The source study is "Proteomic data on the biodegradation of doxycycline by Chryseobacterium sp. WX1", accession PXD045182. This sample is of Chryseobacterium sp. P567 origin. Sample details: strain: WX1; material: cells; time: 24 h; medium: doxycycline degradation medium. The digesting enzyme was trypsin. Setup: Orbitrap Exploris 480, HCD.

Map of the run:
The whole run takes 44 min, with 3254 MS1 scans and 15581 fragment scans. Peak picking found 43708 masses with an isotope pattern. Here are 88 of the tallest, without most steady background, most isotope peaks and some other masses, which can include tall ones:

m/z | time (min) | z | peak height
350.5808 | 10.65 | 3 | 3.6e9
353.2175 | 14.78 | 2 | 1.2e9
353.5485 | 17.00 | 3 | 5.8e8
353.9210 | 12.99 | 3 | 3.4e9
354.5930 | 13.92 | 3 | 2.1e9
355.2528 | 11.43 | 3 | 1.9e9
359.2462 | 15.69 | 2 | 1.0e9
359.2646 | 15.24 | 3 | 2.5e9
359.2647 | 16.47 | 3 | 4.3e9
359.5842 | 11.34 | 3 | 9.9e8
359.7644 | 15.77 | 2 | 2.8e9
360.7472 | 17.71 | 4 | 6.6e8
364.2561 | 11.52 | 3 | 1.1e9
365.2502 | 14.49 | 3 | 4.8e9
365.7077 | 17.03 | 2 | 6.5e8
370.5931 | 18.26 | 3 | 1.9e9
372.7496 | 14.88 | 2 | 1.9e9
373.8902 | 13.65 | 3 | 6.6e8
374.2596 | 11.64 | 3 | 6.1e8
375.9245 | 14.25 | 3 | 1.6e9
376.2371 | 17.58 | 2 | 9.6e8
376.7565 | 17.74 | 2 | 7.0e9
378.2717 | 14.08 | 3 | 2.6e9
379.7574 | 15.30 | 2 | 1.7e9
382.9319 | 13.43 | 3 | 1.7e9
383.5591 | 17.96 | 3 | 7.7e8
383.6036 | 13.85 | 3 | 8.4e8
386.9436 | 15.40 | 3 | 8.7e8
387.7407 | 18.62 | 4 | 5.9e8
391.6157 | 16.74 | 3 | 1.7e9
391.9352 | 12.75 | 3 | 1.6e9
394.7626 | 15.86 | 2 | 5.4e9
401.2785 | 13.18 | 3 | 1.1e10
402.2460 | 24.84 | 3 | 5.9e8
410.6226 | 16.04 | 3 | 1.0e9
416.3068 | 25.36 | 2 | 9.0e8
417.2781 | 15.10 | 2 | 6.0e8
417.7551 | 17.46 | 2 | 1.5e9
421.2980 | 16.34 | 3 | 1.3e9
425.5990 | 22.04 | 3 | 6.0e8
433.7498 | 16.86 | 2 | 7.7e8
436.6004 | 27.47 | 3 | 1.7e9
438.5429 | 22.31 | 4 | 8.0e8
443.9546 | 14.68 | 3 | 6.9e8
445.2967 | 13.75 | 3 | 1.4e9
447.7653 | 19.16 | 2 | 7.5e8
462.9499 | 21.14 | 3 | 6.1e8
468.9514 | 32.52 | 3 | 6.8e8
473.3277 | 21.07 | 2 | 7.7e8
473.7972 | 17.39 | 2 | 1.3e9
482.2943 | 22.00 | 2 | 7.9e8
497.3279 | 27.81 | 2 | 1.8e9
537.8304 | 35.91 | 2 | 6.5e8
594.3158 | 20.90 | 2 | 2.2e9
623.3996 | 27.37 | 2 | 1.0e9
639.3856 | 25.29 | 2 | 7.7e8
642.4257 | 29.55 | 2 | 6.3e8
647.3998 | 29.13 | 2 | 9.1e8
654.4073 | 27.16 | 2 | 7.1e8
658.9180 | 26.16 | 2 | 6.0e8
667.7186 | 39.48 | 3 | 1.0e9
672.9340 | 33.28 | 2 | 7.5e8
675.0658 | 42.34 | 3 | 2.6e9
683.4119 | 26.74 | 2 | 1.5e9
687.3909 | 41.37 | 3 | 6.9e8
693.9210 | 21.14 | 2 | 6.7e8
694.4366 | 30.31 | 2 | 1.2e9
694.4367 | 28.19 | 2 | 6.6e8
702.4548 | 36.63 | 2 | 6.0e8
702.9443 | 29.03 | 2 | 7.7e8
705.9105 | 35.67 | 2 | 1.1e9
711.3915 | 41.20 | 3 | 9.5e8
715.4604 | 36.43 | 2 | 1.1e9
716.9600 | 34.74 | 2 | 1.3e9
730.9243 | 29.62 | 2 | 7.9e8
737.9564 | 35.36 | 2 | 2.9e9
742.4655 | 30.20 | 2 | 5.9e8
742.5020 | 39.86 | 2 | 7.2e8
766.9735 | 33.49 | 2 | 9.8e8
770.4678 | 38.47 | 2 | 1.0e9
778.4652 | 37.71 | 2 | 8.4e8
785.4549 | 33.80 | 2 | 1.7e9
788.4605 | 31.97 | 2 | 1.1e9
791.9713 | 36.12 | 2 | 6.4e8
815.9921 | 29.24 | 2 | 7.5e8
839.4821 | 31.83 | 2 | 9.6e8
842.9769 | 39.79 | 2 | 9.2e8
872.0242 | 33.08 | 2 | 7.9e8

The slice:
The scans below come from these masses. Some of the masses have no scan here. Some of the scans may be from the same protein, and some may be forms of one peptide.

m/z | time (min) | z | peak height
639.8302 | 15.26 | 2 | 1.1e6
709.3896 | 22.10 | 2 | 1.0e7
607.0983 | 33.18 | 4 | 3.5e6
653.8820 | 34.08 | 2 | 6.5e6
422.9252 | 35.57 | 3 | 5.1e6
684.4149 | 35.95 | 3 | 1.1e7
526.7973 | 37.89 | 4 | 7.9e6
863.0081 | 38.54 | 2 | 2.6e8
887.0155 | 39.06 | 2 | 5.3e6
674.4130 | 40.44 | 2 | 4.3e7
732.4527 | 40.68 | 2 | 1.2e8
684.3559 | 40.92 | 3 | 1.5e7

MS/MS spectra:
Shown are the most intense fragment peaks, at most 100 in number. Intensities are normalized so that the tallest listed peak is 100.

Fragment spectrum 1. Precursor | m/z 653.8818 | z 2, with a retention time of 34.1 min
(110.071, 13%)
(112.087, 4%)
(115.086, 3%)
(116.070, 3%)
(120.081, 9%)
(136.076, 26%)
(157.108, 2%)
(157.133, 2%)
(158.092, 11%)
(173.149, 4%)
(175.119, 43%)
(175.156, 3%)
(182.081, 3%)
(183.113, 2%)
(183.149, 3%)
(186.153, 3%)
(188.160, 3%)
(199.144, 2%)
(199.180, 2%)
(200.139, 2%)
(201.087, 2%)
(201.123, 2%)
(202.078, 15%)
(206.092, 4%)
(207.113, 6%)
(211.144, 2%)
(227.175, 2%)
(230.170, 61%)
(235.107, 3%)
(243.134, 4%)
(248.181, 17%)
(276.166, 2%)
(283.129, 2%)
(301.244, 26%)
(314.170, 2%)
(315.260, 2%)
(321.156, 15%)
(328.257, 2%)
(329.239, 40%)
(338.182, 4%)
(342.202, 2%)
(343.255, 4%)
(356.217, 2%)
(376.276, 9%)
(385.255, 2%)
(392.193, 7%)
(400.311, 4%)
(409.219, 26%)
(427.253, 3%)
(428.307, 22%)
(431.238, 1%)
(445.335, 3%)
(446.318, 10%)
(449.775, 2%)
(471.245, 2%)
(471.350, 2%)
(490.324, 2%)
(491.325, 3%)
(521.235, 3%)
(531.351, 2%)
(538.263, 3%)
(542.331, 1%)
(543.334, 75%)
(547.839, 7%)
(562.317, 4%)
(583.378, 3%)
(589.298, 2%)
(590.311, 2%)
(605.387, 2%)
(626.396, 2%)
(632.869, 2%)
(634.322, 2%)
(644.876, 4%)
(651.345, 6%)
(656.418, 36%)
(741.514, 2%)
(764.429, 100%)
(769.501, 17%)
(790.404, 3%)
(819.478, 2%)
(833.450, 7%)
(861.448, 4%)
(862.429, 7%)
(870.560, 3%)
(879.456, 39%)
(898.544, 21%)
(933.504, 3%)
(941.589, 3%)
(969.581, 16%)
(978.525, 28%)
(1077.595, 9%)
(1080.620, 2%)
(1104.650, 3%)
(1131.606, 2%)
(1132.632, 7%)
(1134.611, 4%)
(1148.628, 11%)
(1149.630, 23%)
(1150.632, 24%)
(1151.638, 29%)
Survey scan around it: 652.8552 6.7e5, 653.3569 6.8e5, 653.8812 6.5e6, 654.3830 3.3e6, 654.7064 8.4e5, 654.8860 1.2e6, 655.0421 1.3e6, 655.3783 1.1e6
Peak identities: y(1) +R (175.119), y(2) +Y (338.182), y(3) +A (409.219), y(4) +E (538.263), y(5) +I (651.345), y(6) +L (764.429), y(7) +N(+0.98) (879.456), y(8) +V (978.525), b(1) +(+229.16)-V (329.239), b(2) +V (428.307), b(3) +N(+0.98) (543.334), b(4) +L (656.418), b(5) +I (769.501), b(6) +E (898.544), b(7) +A (969.581), y(1)-H2O (157.108), y(1)-NH3 (158.092), y(2)-NH3 (321.156), y(3)-NH3 (392.193), y(4)-NH3 (521.235), y(5)-NH3 (634.322), y(7)-H2O (861.448), y(7)-NH3 (862.429), a(1) (301.244), a(2) (400.311), a(7) (941.589), p-H2O++ (644.876), LI-CO internal (199.180), EA internal (201.087), AY-CO internal (207.113), LI internal (227.175), AY internal (235.107), IE internal (243.134), IEA internal (314.170), N(+0.98)LI internal (342.202), LIE internal (356.217), LIEA internal (427.253), N(+0.98)LIE internal (471.245), R-NH3 immonium (112.087), Y immonium (136.076), whole tag (230.170)
Peptide: (+229.16)-VVN(+0.98)LIEAYR (99%)

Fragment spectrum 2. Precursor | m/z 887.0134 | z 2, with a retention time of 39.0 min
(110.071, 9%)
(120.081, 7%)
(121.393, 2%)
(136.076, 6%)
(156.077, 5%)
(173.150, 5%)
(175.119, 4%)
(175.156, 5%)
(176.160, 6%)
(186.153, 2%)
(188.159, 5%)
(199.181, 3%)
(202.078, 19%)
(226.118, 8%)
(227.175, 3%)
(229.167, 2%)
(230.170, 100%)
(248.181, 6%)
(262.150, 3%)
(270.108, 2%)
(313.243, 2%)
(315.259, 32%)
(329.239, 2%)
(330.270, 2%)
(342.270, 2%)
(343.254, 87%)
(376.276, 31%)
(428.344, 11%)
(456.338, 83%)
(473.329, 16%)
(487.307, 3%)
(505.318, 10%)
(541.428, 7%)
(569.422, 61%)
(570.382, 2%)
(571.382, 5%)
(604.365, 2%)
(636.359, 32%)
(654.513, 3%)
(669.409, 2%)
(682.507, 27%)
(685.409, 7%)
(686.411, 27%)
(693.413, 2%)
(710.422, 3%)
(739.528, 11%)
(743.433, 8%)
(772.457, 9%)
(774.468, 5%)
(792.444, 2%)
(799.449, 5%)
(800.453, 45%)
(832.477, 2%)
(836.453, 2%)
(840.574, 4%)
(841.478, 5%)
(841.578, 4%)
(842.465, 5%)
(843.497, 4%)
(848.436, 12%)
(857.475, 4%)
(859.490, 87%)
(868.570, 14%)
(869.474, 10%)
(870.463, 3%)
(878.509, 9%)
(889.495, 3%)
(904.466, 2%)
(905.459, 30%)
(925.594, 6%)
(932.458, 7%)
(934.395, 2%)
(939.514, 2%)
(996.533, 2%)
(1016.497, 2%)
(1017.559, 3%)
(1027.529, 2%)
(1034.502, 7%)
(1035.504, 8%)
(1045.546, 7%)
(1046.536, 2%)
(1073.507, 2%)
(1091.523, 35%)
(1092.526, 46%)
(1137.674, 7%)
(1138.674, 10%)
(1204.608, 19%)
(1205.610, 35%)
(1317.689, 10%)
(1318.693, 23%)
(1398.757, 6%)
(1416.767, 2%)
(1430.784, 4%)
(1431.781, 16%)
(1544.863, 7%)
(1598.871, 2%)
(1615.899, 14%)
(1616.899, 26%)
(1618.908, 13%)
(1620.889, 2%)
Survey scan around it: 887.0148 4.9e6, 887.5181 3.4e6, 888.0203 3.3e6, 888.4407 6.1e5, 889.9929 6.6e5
Peak identities: y(1) +K(+229.16) (376.276), y(2) +E (505.318), y(3) +M (636.359), y(5) +PD (848.436), y(6) +G (905.459), y(7) +E (1034.502), y(8) +G (1091.523), y(9) +I (1204.608), y(10) +I (1317.689), y(11) +I (1430.784), b(1) +(+229.16)-L (343.254), b(2) +I (456.338), b(3) +I (569.422), b(4) +I (682.507), b(5) +G (739.528), b(6) +E (868.570), b(7) +G (925.594), b(9) +PD (1137.674), y(2)-H2O (487.307), y(7)-H2O (1016.497), y(8)-H2O (1073.507), a(1) (315.259), a(2) (428.344), a(3) (541.428), a(4) (654.513), a(6) (840.574), p-NH3++ (878.509), II-CO internal (199.181), II internal (227.175), GPD internal (270.108), whole tag (230.170), y(7) iso1 (1035.504), y(8) iso1 (1092.526)
Peptide: (+229.16)-LIIIGEGPDMEK(+229.16) (99%)

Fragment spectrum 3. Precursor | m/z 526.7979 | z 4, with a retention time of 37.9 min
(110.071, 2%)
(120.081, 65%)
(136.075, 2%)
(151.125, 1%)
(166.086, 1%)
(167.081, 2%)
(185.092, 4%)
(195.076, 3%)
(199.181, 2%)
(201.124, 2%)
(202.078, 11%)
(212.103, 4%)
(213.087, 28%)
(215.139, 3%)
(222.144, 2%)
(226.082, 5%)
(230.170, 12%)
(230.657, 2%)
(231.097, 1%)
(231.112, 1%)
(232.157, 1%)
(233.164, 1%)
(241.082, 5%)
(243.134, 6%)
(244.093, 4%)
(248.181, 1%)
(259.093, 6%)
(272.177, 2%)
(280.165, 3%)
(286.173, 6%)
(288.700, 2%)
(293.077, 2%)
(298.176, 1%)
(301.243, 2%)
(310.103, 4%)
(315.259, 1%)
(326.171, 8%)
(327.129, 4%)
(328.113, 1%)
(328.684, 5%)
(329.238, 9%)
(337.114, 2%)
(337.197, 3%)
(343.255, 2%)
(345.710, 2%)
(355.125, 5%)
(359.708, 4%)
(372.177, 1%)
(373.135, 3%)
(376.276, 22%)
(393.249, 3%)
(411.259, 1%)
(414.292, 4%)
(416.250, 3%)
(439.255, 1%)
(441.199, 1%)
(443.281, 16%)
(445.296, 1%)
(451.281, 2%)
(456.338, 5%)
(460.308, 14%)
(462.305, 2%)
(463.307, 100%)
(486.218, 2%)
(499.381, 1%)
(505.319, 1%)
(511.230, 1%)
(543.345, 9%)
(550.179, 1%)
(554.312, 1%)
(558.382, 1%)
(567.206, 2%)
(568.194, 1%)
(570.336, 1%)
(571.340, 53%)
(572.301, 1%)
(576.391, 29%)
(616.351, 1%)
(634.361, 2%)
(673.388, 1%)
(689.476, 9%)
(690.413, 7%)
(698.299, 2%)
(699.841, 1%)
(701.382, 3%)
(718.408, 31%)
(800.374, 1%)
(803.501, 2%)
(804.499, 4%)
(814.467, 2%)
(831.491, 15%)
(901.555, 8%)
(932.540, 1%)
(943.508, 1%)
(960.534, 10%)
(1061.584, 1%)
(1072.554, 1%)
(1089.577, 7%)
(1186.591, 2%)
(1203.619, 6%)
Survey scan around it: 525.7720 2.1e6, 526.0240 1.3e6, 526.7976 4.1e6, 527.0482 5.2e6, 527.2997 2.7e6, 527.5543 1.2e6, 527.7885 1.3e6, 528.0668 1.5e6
Peak identities: y(1) +K(+229.16) (376.276), y(2) +S (463.307), y(2)++ (232.157), y(3) +I (576.391), y(3)++ (288.700), y(4) +L (689.476), y(5) +D (804.499), y(6) +P (901.555), y(6)++ (451.281), b(1) +(+229.16)-V (329.238), b(2) +N (443.281), b(3) +Q (571.340), b(4) +F (718.408), b(5) +L (831.491), b(6) +E (960.534), b(7) +E (1089.577), b(8) +N (1203.619), y(2)-H2O (445.296), y(3)-H2O (558.382), b(3)-NH3 (554.312), b(4)-NH3 (701.382), b(5)-NH3 (814.467), b(6)-NH3 (943.508), b(7)-NH3 (1072.554), b(8)-NH3 (1186.591), a(1) (301.243), a(3) (543.345), a(4) (690.413), a(5) (803.501), a(6) (932.540), a(7) (1061.584), PD-CO internal (185.092), IS internal (201.124), NP internal (212.103), PD internal (213.087), LE-CO internal (215.139), EN-H2O internal (226.082), EE-CO internal (231.097), EE-H2O internal (241.082), LE internal (243.134), EN internal (244.093), EE internal (259.093), PDL internal (326.171), NPD internal (327.129), EEN-H2O internal (355.125), LEE internal (372.177), EEN internal (373.135), PDLI internal (439.255), LEEN internal (486.218), F immonium (120.081), whole tag (230.170)
Peptide: (+229.16)-VNQFLEENPDLISK(+229.16) (99%)

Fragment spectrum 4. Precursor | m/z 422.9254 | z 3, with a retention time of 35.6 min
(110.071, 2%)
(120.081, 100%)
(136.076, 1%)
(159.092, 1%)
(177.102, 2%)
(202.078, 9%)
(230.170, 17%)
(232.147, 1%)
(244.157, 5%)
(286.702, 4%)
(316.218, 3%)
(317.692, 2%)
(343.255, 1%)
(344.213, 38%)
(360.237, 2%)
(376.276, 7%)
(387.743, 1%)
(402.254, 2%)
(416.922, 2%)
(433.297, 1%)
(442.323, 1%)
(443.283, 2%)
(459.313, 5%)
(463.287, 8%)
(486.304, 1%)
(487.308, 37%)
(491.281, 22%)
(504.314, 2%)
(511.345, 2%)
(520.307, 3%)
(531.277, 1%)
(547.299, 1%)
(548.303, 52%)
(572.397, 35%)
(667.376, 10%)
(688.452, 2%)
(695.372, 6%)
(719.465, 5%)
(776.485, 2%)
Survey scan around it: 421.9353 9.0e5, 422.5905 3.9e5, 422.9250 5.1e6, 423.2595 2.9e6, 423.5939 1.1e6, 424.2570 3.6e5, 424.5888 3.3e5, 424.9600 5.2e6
Peak identities: y(1) +K(+229.16) (376.276), y(2) +T(-18.01) (459.313), y(3) +L (572.397), y(3)++ (286.702), y(4) +F (719.465), y(4)++ (360.237), y(5) +G (776.485), b(1) +(+229.16)-N (344.213), b(2) +F (491.281), b(3) +G (548.303), b(4) +F (695.372), b(3)-NH3 (531.277), a(1) (316.218), a(2) (463.287), a(3) (520.307), a(4) (667.376), p-H2O+++ (416.922), F immonium (120.081), whole tag (230.170)
Peptide: (+229.16)-NFGFLT(-18.01)K(+229.16) (90%)

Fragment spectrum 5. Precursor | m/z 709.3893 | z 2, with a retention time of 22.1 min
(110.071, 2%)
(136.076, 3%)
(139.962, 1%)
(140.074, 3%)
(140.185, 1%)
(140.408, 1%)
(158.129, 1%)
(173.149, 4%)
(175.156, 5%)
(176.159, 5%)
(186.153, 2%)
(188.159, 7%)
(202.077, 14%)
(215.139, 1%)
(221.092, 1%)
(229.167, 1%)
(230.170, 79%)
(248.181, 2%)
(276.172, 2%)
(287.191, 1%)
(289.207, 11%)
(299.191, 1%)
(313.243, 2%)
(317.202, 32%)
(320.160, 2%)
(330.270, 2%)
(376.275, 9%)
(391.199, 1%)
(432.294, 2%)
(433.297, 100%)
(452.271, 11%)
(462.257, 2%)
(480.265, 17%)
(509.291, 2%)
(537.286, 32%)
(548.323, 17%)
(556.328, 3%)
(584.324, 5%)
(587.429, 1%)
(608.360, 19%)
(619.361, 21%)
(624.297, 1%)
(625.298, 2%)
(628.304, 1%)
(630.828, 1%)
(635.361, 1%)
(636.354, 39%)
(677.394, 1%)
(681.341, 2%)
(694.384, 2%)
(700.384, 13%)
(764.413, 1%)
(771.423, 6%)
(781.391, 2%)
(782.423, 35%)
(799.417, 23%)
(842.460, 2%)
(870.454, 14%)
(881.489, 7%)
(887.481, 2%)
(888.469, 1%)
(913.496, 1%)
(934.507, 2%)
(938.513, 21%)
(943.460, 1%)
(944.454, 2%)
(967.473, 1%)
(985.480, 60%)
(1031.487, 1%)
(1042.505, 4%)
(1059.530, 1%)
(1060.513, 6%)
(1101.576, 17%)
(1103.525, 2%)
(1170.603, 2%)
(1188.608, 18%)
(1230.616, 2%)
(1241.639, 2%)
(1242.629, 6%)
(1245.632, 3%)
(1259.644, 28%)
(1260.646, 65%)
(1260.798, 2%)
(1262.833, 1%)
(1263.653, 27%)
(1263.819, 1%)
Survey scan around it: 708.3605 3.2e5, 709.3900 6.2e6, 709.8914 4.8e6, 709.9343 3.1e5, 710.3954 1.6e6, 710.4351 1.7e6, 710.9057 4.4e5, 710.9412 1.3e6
Peak identities: y(1) +K(+229.16) (376.275), y(2) +G (433.297), y(3) +D (548.323), y(4) +A (619.361), y(5) +Y (782.423), y(6) +V (881.489), y(7) +G (938.513), y(8) +Y (1101.576), b(1) +(+229.16)-S (317.202), b(2) +Y (480.265), b(3) +G (537.286), b(4) +V (636.354), b(5) +Y (799.417), b(6) +A (870.454), b(7) +D (985.480), b(8) +G (1042.505), y(5)-H2O (764.413), b(2)-H2O (462.257), b(7)-H2O (967.473), a(1) (289.207), a(2) (452.271), a(3) (509.291), a(4) (608.360), a(5) (771.423), a(6) (842.460), p-H2O++ (700.384), YG internal (221.092), YGV internal (320.160), GVYA internal (391.199), Y immonium (136.076), whole tag (230.170)
Peptide: (+229.16)-SYGVYADGK(+229.16) (99%)

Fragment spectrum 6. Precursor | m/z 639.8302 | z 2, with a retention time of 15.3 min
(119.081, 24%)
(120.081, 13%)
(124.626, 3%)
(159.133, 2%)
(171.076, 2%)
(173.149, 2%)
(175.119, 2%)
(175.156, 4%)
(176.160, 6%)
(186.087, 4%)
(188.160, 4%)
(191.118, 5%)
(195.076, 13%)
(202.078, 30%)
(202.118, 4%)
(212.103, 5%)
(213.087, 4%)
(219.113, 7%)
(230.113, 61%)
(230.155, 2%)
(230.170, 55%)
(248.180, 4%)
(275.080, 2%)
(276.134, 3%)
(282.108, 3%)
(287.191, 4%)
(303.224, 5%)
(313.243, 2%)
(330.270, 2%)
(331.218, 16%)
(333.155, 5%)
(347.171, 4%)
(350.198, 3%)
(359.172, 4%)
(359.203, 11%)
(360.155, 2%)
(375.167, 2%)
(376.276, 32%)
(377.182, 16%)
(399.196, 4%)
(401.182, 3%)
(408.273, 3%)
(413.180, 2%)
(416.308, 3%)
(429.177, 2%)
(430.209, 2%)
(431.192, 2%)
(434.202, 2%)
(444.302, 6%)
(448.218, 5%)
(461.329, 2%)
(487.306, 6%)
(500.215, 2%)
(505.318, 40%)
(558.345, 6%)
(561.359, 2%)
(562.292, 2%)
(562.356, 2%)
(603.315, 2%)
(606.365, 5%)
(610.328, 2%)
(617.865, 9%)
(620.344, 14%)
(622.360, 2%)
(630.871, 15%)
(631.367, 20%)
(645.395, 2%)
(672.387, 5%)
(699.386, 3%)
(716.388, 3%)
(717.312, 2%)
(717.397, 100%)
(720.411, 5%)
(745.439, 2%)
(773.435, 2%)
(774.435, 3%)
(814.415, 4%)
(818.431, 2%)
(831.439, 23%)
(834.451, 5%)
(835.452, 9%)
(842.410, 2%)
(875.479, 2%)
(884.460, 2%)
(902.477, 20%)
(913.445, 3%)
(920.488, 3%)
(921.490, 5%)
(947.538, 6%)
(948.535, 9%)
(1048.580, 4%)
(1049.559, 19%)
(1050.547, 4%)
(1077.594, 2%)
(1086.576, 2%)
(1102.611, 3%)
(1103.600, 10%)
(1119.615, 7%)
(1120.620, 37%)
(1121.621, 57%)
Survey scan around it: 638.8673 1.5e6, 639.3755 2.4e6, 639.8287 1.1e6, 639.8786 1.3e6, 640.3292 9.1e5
Peak identities: y(1) +K(+229.16) (376.276), y(2) +E (505.318), y(3) +D (620.344), y(4) +P (717.397), y(4)++ (359.203), y(5) +N (831.439), y(6) +A (902.477), b(2) +TQ (230.113), b(3) +F (377.182), b(4) +A (448.218), y(2)-H2O (487.306), y(3)-NH3 (603.315), y(4)-H2O (699.386), y(4)-H2O++ (350.198), y(5)-NH3 (814.415), y(6)-H2O (884.460), b(2)-H2O (212.103), b(2)-NH3 (213.087), b(3)-H2O (359.172), b(3)-NH3 (360.155), b(4)-H2O (430.209), b(4)-NH3 (431.192), a(2) (202.118), AN internal (186.087), FA-CO internal (191.118), FA internal (219.113), QF internal (276.134), FAN internal (333.155), QFA internal (347.171), F immonium (120.081), whole tag (230.170)
Peptide: TQFANPDEK(+229.16) (99%)

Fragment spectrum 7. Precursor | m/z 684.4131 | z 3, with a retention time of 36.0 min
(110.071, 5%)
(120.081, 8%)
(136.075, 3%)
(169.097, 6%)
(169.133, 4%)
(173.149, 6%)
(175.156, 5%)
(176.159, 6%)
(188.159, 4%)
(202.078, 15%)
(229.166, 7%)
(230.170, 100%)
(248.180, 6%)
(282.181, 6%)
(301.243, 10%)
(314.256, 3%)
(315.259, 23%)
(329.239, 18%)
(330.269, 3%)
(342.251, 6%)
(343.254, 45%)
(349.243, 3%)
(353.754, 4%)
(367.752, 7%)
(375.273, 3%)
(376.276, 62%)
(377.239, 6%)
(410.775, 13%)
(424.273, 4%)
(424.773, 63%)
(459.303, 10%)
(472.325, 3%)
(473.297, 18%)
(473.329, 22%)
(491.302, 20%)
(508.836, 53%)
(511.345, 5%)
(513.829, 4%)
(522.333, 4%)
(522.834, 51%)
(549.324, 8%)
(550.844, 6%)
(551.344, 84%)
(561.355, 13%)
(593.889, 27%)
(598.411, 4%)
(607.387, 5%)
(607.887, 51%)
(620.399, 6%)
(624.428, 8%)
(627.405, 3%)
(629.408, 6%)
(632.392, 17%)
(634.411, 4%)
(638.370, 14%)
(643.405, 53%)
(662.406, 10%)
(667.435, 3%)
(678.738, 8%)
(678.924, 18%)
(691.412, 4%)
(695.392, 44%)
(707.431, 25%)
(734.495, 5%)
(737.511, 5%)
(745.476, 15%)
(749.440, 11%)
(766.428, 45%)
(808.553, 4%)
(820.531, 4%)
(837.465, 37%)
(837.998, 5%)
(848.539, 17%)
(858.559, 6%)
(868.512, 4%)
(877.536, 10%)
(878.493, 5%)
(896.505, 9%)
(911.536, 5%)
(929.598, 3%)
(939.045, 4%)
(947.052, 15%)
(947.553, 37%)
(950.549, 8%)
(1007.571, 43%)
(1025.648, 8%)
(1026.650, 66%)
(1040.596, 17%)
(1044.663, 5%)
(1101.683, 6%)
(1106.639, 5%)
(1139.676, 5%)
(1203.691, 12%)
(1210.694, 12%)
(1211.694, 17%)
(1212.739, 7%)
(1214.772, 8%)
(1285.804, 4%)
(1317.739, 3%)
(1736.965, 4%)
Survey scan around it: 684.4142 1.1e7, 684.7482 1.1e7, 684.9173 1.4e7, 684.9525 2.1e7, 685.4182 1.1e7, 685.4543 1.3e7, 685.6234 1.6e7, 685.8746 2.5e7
Peak identities: y(1) +K(+229.16) (376.276), y(2) +D (491.302), y(3) +F (638.370), y(4) +G (695.392), y(5) +A (766.428), y(6) +A (837.465), y(7) +L (950.549), y(8) +G (1007.571), y(9) +V (1106.639), y(10) +P (1203.691), y(11) +N (1317.739), y(12)++ +K(+229.16) (837.998), b(1) +(+229.16)-F (377.239), b(2) +K(+229.16) (734.495), b(2)++ (367.752), b(3) +N (848.539), b(3)++ (424.773), b(4)++ +P (473.297), b(5) +V (1044.663), b(5)++ (522.834), b(6) +G (1101.683), b(6)++ (551.344), b(7) +L (1214.772), b(7)++ (607.887), b(8) +A (1285.804), b(8)++ (643.405), b(9)++ +A (678.924), b(10)++ +G (707.431), b(5)-H2O (1026.650), b(5)-H2O++ (513.829), a(1) (349.243), p-NH3+++ (678.738), F immonium (120.081), whole tag (230.170)
Peptide: (+229.16)-FK(+229.16)NPVGLAAGFDK(+229.16) (99%)

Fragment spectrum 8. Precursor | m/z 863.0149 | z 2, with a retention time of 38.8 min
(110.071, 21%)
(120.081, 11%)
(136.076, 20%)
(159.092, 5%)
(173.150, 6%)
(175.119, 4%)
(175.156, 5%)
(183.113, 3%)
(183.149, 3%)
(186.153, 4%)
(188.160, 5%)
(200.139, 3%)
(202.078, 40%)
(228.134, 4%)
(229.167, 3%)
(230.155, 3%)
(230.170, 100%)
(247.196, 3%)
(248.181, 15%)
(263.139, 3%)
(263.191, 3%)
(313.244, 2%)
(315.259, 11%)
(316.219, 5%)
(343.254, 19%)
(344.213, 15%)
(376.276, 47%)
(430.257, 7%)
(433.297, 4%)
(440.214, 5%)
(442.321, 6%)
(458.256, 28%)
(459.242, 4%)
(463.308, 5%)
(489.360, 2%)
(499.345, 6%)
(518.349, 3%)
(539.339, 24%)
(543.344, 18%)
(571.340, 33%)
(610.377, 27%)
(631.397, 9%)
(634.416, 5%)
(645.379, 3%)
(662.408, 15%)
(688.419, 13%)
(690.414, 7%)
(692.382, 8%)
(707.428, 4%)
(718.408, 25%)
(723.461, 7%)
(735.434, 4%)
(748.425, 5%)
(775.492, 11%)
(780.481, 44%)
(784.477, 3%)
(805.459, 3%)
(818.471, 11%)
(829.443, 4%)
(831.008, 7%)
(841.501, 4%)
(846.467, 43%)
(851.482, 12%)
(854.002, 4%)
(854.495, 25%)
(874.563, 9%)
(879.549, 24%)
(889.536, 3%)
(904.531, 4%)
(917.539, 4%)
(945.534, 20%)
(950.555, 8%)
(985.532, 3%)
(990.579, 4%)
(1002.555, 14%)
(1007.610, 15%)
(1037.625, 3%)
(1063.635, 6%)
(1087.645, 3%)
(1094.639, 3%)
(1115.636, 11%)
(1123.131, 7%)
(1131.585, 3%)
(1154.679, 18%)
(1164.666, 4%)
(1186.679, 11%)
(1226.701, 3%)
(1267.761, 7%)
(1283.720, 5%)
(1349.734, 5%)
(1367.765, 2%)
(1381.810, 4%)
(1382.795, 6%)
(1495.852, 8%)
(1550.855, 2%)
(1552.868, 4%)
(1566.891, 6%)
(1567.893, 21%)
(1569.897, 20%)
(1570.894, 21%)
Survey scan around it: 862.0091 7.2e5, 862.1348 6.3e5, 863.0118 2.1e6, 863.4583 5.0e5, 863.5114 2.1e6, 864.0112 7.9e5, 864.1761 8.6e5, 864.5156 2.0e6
Peak identities: y(1) +K(+229.16) (376.276), y(2) +S (463.308), y(4) +PA (631.397), y(5) +G (688.419), y(6) +Y (851.482), y(7) +V (950.555), y(8) +I (1063.635), y(9) +Y (1226.701), y(10) +G (1283.720), y(11) +V (1382.795), b(1) +(+229.16)-L (343.254), b(2) +V (442.321), b(3) +G (499.345), b(4) +Y (662.408), b(5) +I (775.492), b(6) +V (874.563), b(7) +Y (1037.625), b(8) +G (1094.639), a(1) (315.259), a(4) (634.416), Y immonium (136.076), whole tag (230.170)
Peptide: (+229.16)-LVGYIVYGPASK(+229.16) (90%)

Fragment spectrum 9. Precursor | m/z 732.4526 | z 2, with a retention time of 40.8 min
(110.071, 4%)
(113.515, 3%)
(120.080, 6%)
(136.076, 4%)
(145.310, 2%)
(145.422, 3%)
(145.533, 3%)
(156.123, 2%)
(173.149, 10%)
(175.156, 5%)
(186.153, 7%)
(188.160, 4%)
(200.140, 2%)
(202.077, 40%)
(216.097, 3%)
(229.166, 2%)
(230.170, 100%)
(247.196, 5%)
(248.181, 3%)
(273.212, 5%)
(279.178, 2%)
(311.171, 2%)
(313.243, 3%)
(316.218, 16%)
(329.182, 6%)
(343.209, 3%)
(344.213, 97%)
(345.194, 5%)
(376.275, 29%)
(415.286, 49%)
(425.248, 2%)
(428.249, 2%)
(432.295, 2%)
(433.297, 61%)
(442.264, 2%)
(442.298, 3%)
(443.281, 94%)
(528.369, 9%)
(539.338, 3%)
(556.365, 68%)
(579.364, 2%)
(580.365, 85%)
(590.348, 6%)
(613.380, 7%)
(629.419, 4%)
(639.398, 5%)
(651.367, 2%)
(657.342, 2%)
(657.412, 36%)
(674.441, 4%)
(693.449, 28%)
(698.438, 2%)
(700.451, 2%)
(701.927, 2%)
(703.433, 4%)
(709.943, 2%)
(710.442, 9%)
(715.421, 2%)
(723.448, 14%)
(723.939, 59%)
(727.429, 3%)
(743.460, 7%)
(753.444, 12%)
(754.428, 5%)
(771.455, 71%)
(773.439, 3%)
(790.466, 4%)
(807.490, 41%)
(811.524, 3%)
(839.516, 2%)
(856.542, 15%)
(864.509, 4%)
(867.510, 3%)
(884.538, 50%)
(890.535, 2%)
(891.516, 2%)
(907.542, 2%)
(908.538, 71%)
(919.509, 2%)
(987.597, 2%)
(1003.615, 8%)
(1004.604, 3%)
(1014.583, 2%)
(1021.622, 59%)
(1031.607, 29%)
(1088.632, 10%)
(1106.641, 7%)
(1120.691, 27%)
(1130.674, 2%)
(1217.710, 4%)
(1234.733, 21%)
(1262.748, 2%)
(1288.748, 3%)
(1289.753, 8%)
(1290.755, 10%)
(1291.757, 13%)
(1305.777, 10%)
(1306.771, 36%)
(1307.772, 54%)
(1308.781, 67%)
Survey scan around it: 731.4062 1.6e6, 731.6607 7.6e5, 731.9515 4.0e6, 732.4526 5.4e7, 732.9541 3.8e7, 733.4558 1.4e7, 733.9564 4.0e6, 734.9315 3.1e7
Peak identities: y(1) +K(+229.16) (376.275), y(2) +G (433.297), y(3) +F (580.365), y(4) +I (693.449), y(5) +N (807.490), y(6) +T (908.538), y(7) +L (1021.622), y(8) +V (1120.691), b(1) +(+229.16)-N (344.213), b(2) +V (443.281), b(3) +L (556.365), b(4) +T (657.412), b(5) +N (771.455), b(6) +I (884.538), b(7) +F (1031.607), b(8) +G (1088.632), y(5)-NH3 (790.466), y(6)-H2O (890.535), y(6)-NH3 (891.516), y(7)-H2O (1003.615), y(7)-NH3 (1004.604), b(3)-NH3 (539.338), b(4)-H2O (639.398), b(5)-H2O (753.444), b(5)-NH3 (754.428), b(6)-NH3 (867.510), b(7)-NH3 (1014.583), a(1) (316.218), a(2) (415.286), a(3) (528.369), a(4) (629.419), a(5) (743.460), a(6) (856.542), p-H2O++ (723.448), p-NH3++ (723.939), TN internal (216.097), LTN-H2O internal (311.171), LTN internal (329.182), VLTN internal (428.249), LTNI internal (442.264), F immonium (120.080), whole tag (230.170)
Peptide: (+229.16)-NVLTNIFGK(+229.16) (99%)

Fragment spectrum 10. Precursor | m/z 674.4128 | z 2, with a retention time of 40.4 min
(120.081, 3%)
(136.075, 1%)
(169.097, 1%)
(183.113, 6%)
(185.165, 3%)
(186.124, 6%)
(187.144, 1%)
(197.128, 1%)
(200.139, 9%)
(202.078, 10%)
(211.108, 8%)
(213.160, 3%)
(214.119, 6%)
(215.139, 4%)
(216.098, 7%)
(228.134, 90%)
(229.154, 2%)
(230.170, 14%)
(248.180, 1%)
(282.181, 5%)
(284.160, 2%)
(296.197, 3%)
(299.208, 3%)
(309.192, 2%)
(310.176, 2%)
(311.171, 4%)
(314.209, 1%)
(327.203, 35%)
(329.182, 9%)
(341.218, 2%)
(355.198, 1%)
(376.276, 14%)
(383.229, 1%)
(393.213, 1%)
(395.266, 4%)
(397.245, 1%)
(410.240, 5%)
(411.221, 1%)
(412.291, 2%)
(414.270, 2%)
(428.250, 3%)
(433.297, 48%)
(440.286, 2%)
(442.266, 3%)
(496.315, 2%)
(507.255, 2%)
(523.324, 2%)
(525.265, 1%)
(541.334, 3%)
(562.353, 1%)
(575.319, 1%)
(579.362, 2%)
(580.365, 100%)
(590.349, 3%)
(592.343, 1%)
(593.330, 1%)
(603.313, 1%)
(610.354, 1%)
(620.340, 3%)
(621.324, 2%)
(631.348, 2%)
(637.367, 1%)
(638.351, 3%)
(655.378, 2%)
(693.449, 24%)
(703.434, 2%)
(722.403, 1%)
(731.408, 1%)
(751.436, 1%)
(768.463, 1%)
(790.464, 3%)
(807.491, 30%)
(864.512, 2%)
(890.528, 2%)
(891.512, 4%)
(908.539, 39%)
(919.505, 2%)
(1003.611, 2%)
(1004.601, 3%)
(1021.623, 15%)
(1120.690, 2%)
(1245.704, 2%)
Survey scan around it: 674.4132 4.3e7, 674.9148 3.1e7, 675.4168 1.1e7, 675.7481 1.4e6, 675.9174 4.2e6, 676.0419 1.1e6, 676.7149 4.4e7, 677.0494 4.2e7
Against scan 9, the neutral mass is about 116.08 Da lighter. The peaks in common include scan 9's y(1), y(2), y(3), y(4), y(5), y(6), y(7) and y(8). Shifted by that mass: scan 9's b(1) to 228.134 (b(2) here), b(2) to 327.203 (b(3) here), b(3) to 440.286 (b(4) here), b(4) to 541.334 (b(5) here), b(5) to 655.378 (b(6) here).
Peak identities: y(1) +K(+229.16) (376.276), y(2) +G (433.297), y(3) +F (580.365), y(4) +I (693.449), y(5) +N (807.491), y(6) +T (908.539), y(7) +L (1021.623), y(8) +V (1120.690), b(2) +LN (228.134), b(3) +V (327.203), b(4) +L (440.286), b(5) +T (541.334), b(6) +N (655.378), b(7) +I (768.463), y(3)-H2O (562.353), y(5)-NH3 (790.464), y(6)-H2O (890.528), y(6)-NH3 (891.512), y(7)-H2O (1003.611), y(7)-NH3 (1004.601), b(2)-NH3 (211.108), b(3)-H2O (309.192), b(3)-NH3 (310.176), b(5)-H2O (523.324), b(6)-H2O (637.367), b(6)-NH3 (638.351), b(7)-NH3 (751.436), a(2) (200.139), a(3) (299.208), a(4) (412.291), VL-CO internal (185.165), NV-CO internal (186.124), LT-CO internal (187.144), LT-H2O internal (197.128), VL internal (213.160), NV internal (214.119), LT internal (215.139), TN internal (216.098), VLT-H2O internal (296.197), LTN-H2O internal (311.171), VLT internal (314.209), LTN internal (329.182), NVLT internal (428.250), LTNI internal (442.266), F immonium (120.081), whole tag (230.170)
Peptide: LNVLTNIFGK(+229.16) (99%)

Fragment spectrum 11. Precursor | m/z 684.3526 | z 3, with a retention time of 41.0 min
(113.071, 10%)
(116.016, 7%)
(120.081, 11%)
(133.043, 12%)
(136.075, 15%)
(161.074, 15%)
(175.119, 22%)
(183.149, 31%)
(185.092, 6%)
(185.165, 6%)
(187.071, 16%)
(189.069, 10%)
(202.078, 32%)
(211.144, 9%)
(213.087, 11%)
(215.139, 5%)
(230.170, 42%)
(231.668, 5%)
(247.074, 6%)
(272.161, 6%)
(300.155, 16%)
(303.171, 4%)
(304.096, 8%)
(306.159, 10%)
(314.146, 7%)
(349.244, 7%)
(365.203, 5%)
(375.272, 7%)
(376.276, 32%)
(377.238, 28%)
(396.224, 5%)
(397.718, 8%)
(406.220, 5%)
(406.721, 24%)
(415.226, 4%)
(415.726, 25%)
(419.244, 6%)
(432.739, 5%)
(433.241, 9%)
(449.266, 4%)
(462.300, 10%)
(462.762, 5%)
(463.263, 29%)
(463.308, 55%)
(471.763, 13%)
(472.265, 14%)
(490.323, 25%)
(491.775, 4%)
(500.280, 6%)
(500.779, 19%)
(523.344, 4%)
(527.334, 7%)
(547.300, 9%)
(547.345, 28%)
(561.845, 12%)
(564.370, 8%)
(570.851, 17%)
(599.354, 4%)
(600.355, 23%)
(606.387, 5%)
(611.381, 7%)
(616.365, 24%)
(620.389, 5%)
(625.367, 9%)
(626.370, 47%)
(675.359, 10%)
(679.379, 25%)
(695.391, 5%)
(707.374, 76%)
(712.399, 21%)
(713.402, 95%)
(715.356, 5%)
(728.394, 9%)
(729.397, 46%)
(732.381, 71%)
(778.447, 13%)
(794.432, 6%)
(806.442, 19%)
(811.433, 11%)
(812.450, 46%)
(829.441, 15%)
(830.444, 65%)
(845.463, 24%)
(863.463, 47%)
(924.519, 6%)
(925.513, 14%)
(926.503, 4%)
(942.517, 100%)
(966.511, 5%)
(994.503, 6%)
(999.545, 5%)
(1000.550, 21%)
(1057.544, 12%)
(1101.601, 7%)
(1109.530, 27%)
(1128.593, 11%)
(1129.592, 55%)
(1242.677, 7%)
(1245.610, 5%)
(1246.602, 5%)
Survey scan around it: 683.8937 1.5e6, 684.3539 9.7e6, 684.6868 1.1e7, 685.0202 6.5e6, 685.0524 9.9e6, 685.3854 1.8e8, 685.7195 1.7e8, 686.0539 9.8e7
Peak identities: y(1) +R (175.119), y(2) +M (306.159), y(3) +I (419.244), y(4) +Q (547.300), y(5) +Q (675.359), y(6) +G (732.381), y(7) +L (845.463), y(8) +P (942.517), y(8)++ (471.763), y(9) +D (1057.544), y(11) +GM (1245.610), b(1) +(+229.16)-F (377.238), b(2) +I (490.323), b(3) +G (547.345), b(4) +C(+57.02) (707.374), b(5) +V (806.442), b(6) +G (863.463), b(7) +M (994.503), b(8) +D (1109.530), y(6)-NH3 (715.356), a(1) (349.244), a(4) (679.379), a(5) (778.447), a(7) (966.511), GMD internal (304.096), GQQ internal (314.146), PLGQ internal (396.224), F immonium (120.081), C(cam) immonium (133.043), whole tag (230.170), y(8)++ iso1 (472.265), y(11) iso1 (1246.602)
Peptide: (+229.16)-FIGC(+57.02)VGMDPLGQQIMR (99%)

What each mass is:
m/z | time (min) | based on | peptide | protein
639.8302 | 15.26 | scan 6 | TQFANPDEK(+229.16) | bshA
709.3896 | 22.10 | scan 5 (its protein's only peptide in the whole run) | (+229.16)-SYGVYADGK(+229.16) | Glycoside hydrolase family 92 protein (A0A411DRH7) (rests on one peptide)
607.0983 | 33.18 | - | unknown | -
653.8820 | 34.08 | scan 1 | (+229.16)-VVN(+0.98)LIEAYR | oxoglutarate dehydrogenase (succinyl-transferring) (A0A411DKZ5)
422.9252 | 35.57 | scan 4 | (+229.16)-NFGFLT(-18.01)K(+229.16) | pyrD
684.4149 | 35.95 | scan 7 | (+229.16)-FK(+229.16)NPVGLAAGFDK(+229.16) | pyrD
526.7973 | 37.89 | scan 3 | (+229.16)-VNQFLEENPDLISK(+229.16) | a variant or close relative of bshA
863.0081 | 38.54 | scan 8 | (+229.16)-LVGYIVYGPASK(+229.16) | GNAT family N-acetyltransferase (A0A411DI80)
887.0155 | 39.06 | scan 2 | (+229.16)-LIIIGEGPDMEK(+229.16) | bshA
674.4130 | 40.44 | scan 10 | LNVLTNIFGK(+229.16) | oxoglutarate dehydrogenase (succinyl-transferring) (A0A411DKZ5)
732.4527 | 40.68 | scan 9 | (+229.16)-NVLTNIFGK(+229.16) | oxoglutarate dehydrogenase (succinyl-transferring) (A0A411DKZ5)
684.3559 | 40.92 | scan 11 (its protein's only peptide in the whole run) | (+229.16)-FIGC(+57.02)VGMDPLGQQIMR | Ribokinase (A0A411DJS6) (rests on one peptide)

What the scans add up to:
- Scans 1, 9 and 10: 3 peptides of oxoglutarate dehydrogenase (succinyl-transferring) (EU348_07545, A0A411DKZ5, Chryseobacterium indologenes). These scans cover residues 89-97 and 262-271 of its 938 residues.
- Scans 2, 3 and 6: 3 peptides of N-acetyl-alpha-D-glucosaminyl L-malate synthase BshA (bshA, A0A5R9PMK5, Chryseobacterium indologenes) or of its close relatives.
- Scans 4 and 7: 2 peptides of Dihydroorotate dehydrogenase (quinone) (pyrD, A0A411DRF6, Chryseobacterium indologenes). These scans cover residues 28-34 and 55-67 of its 345 residues.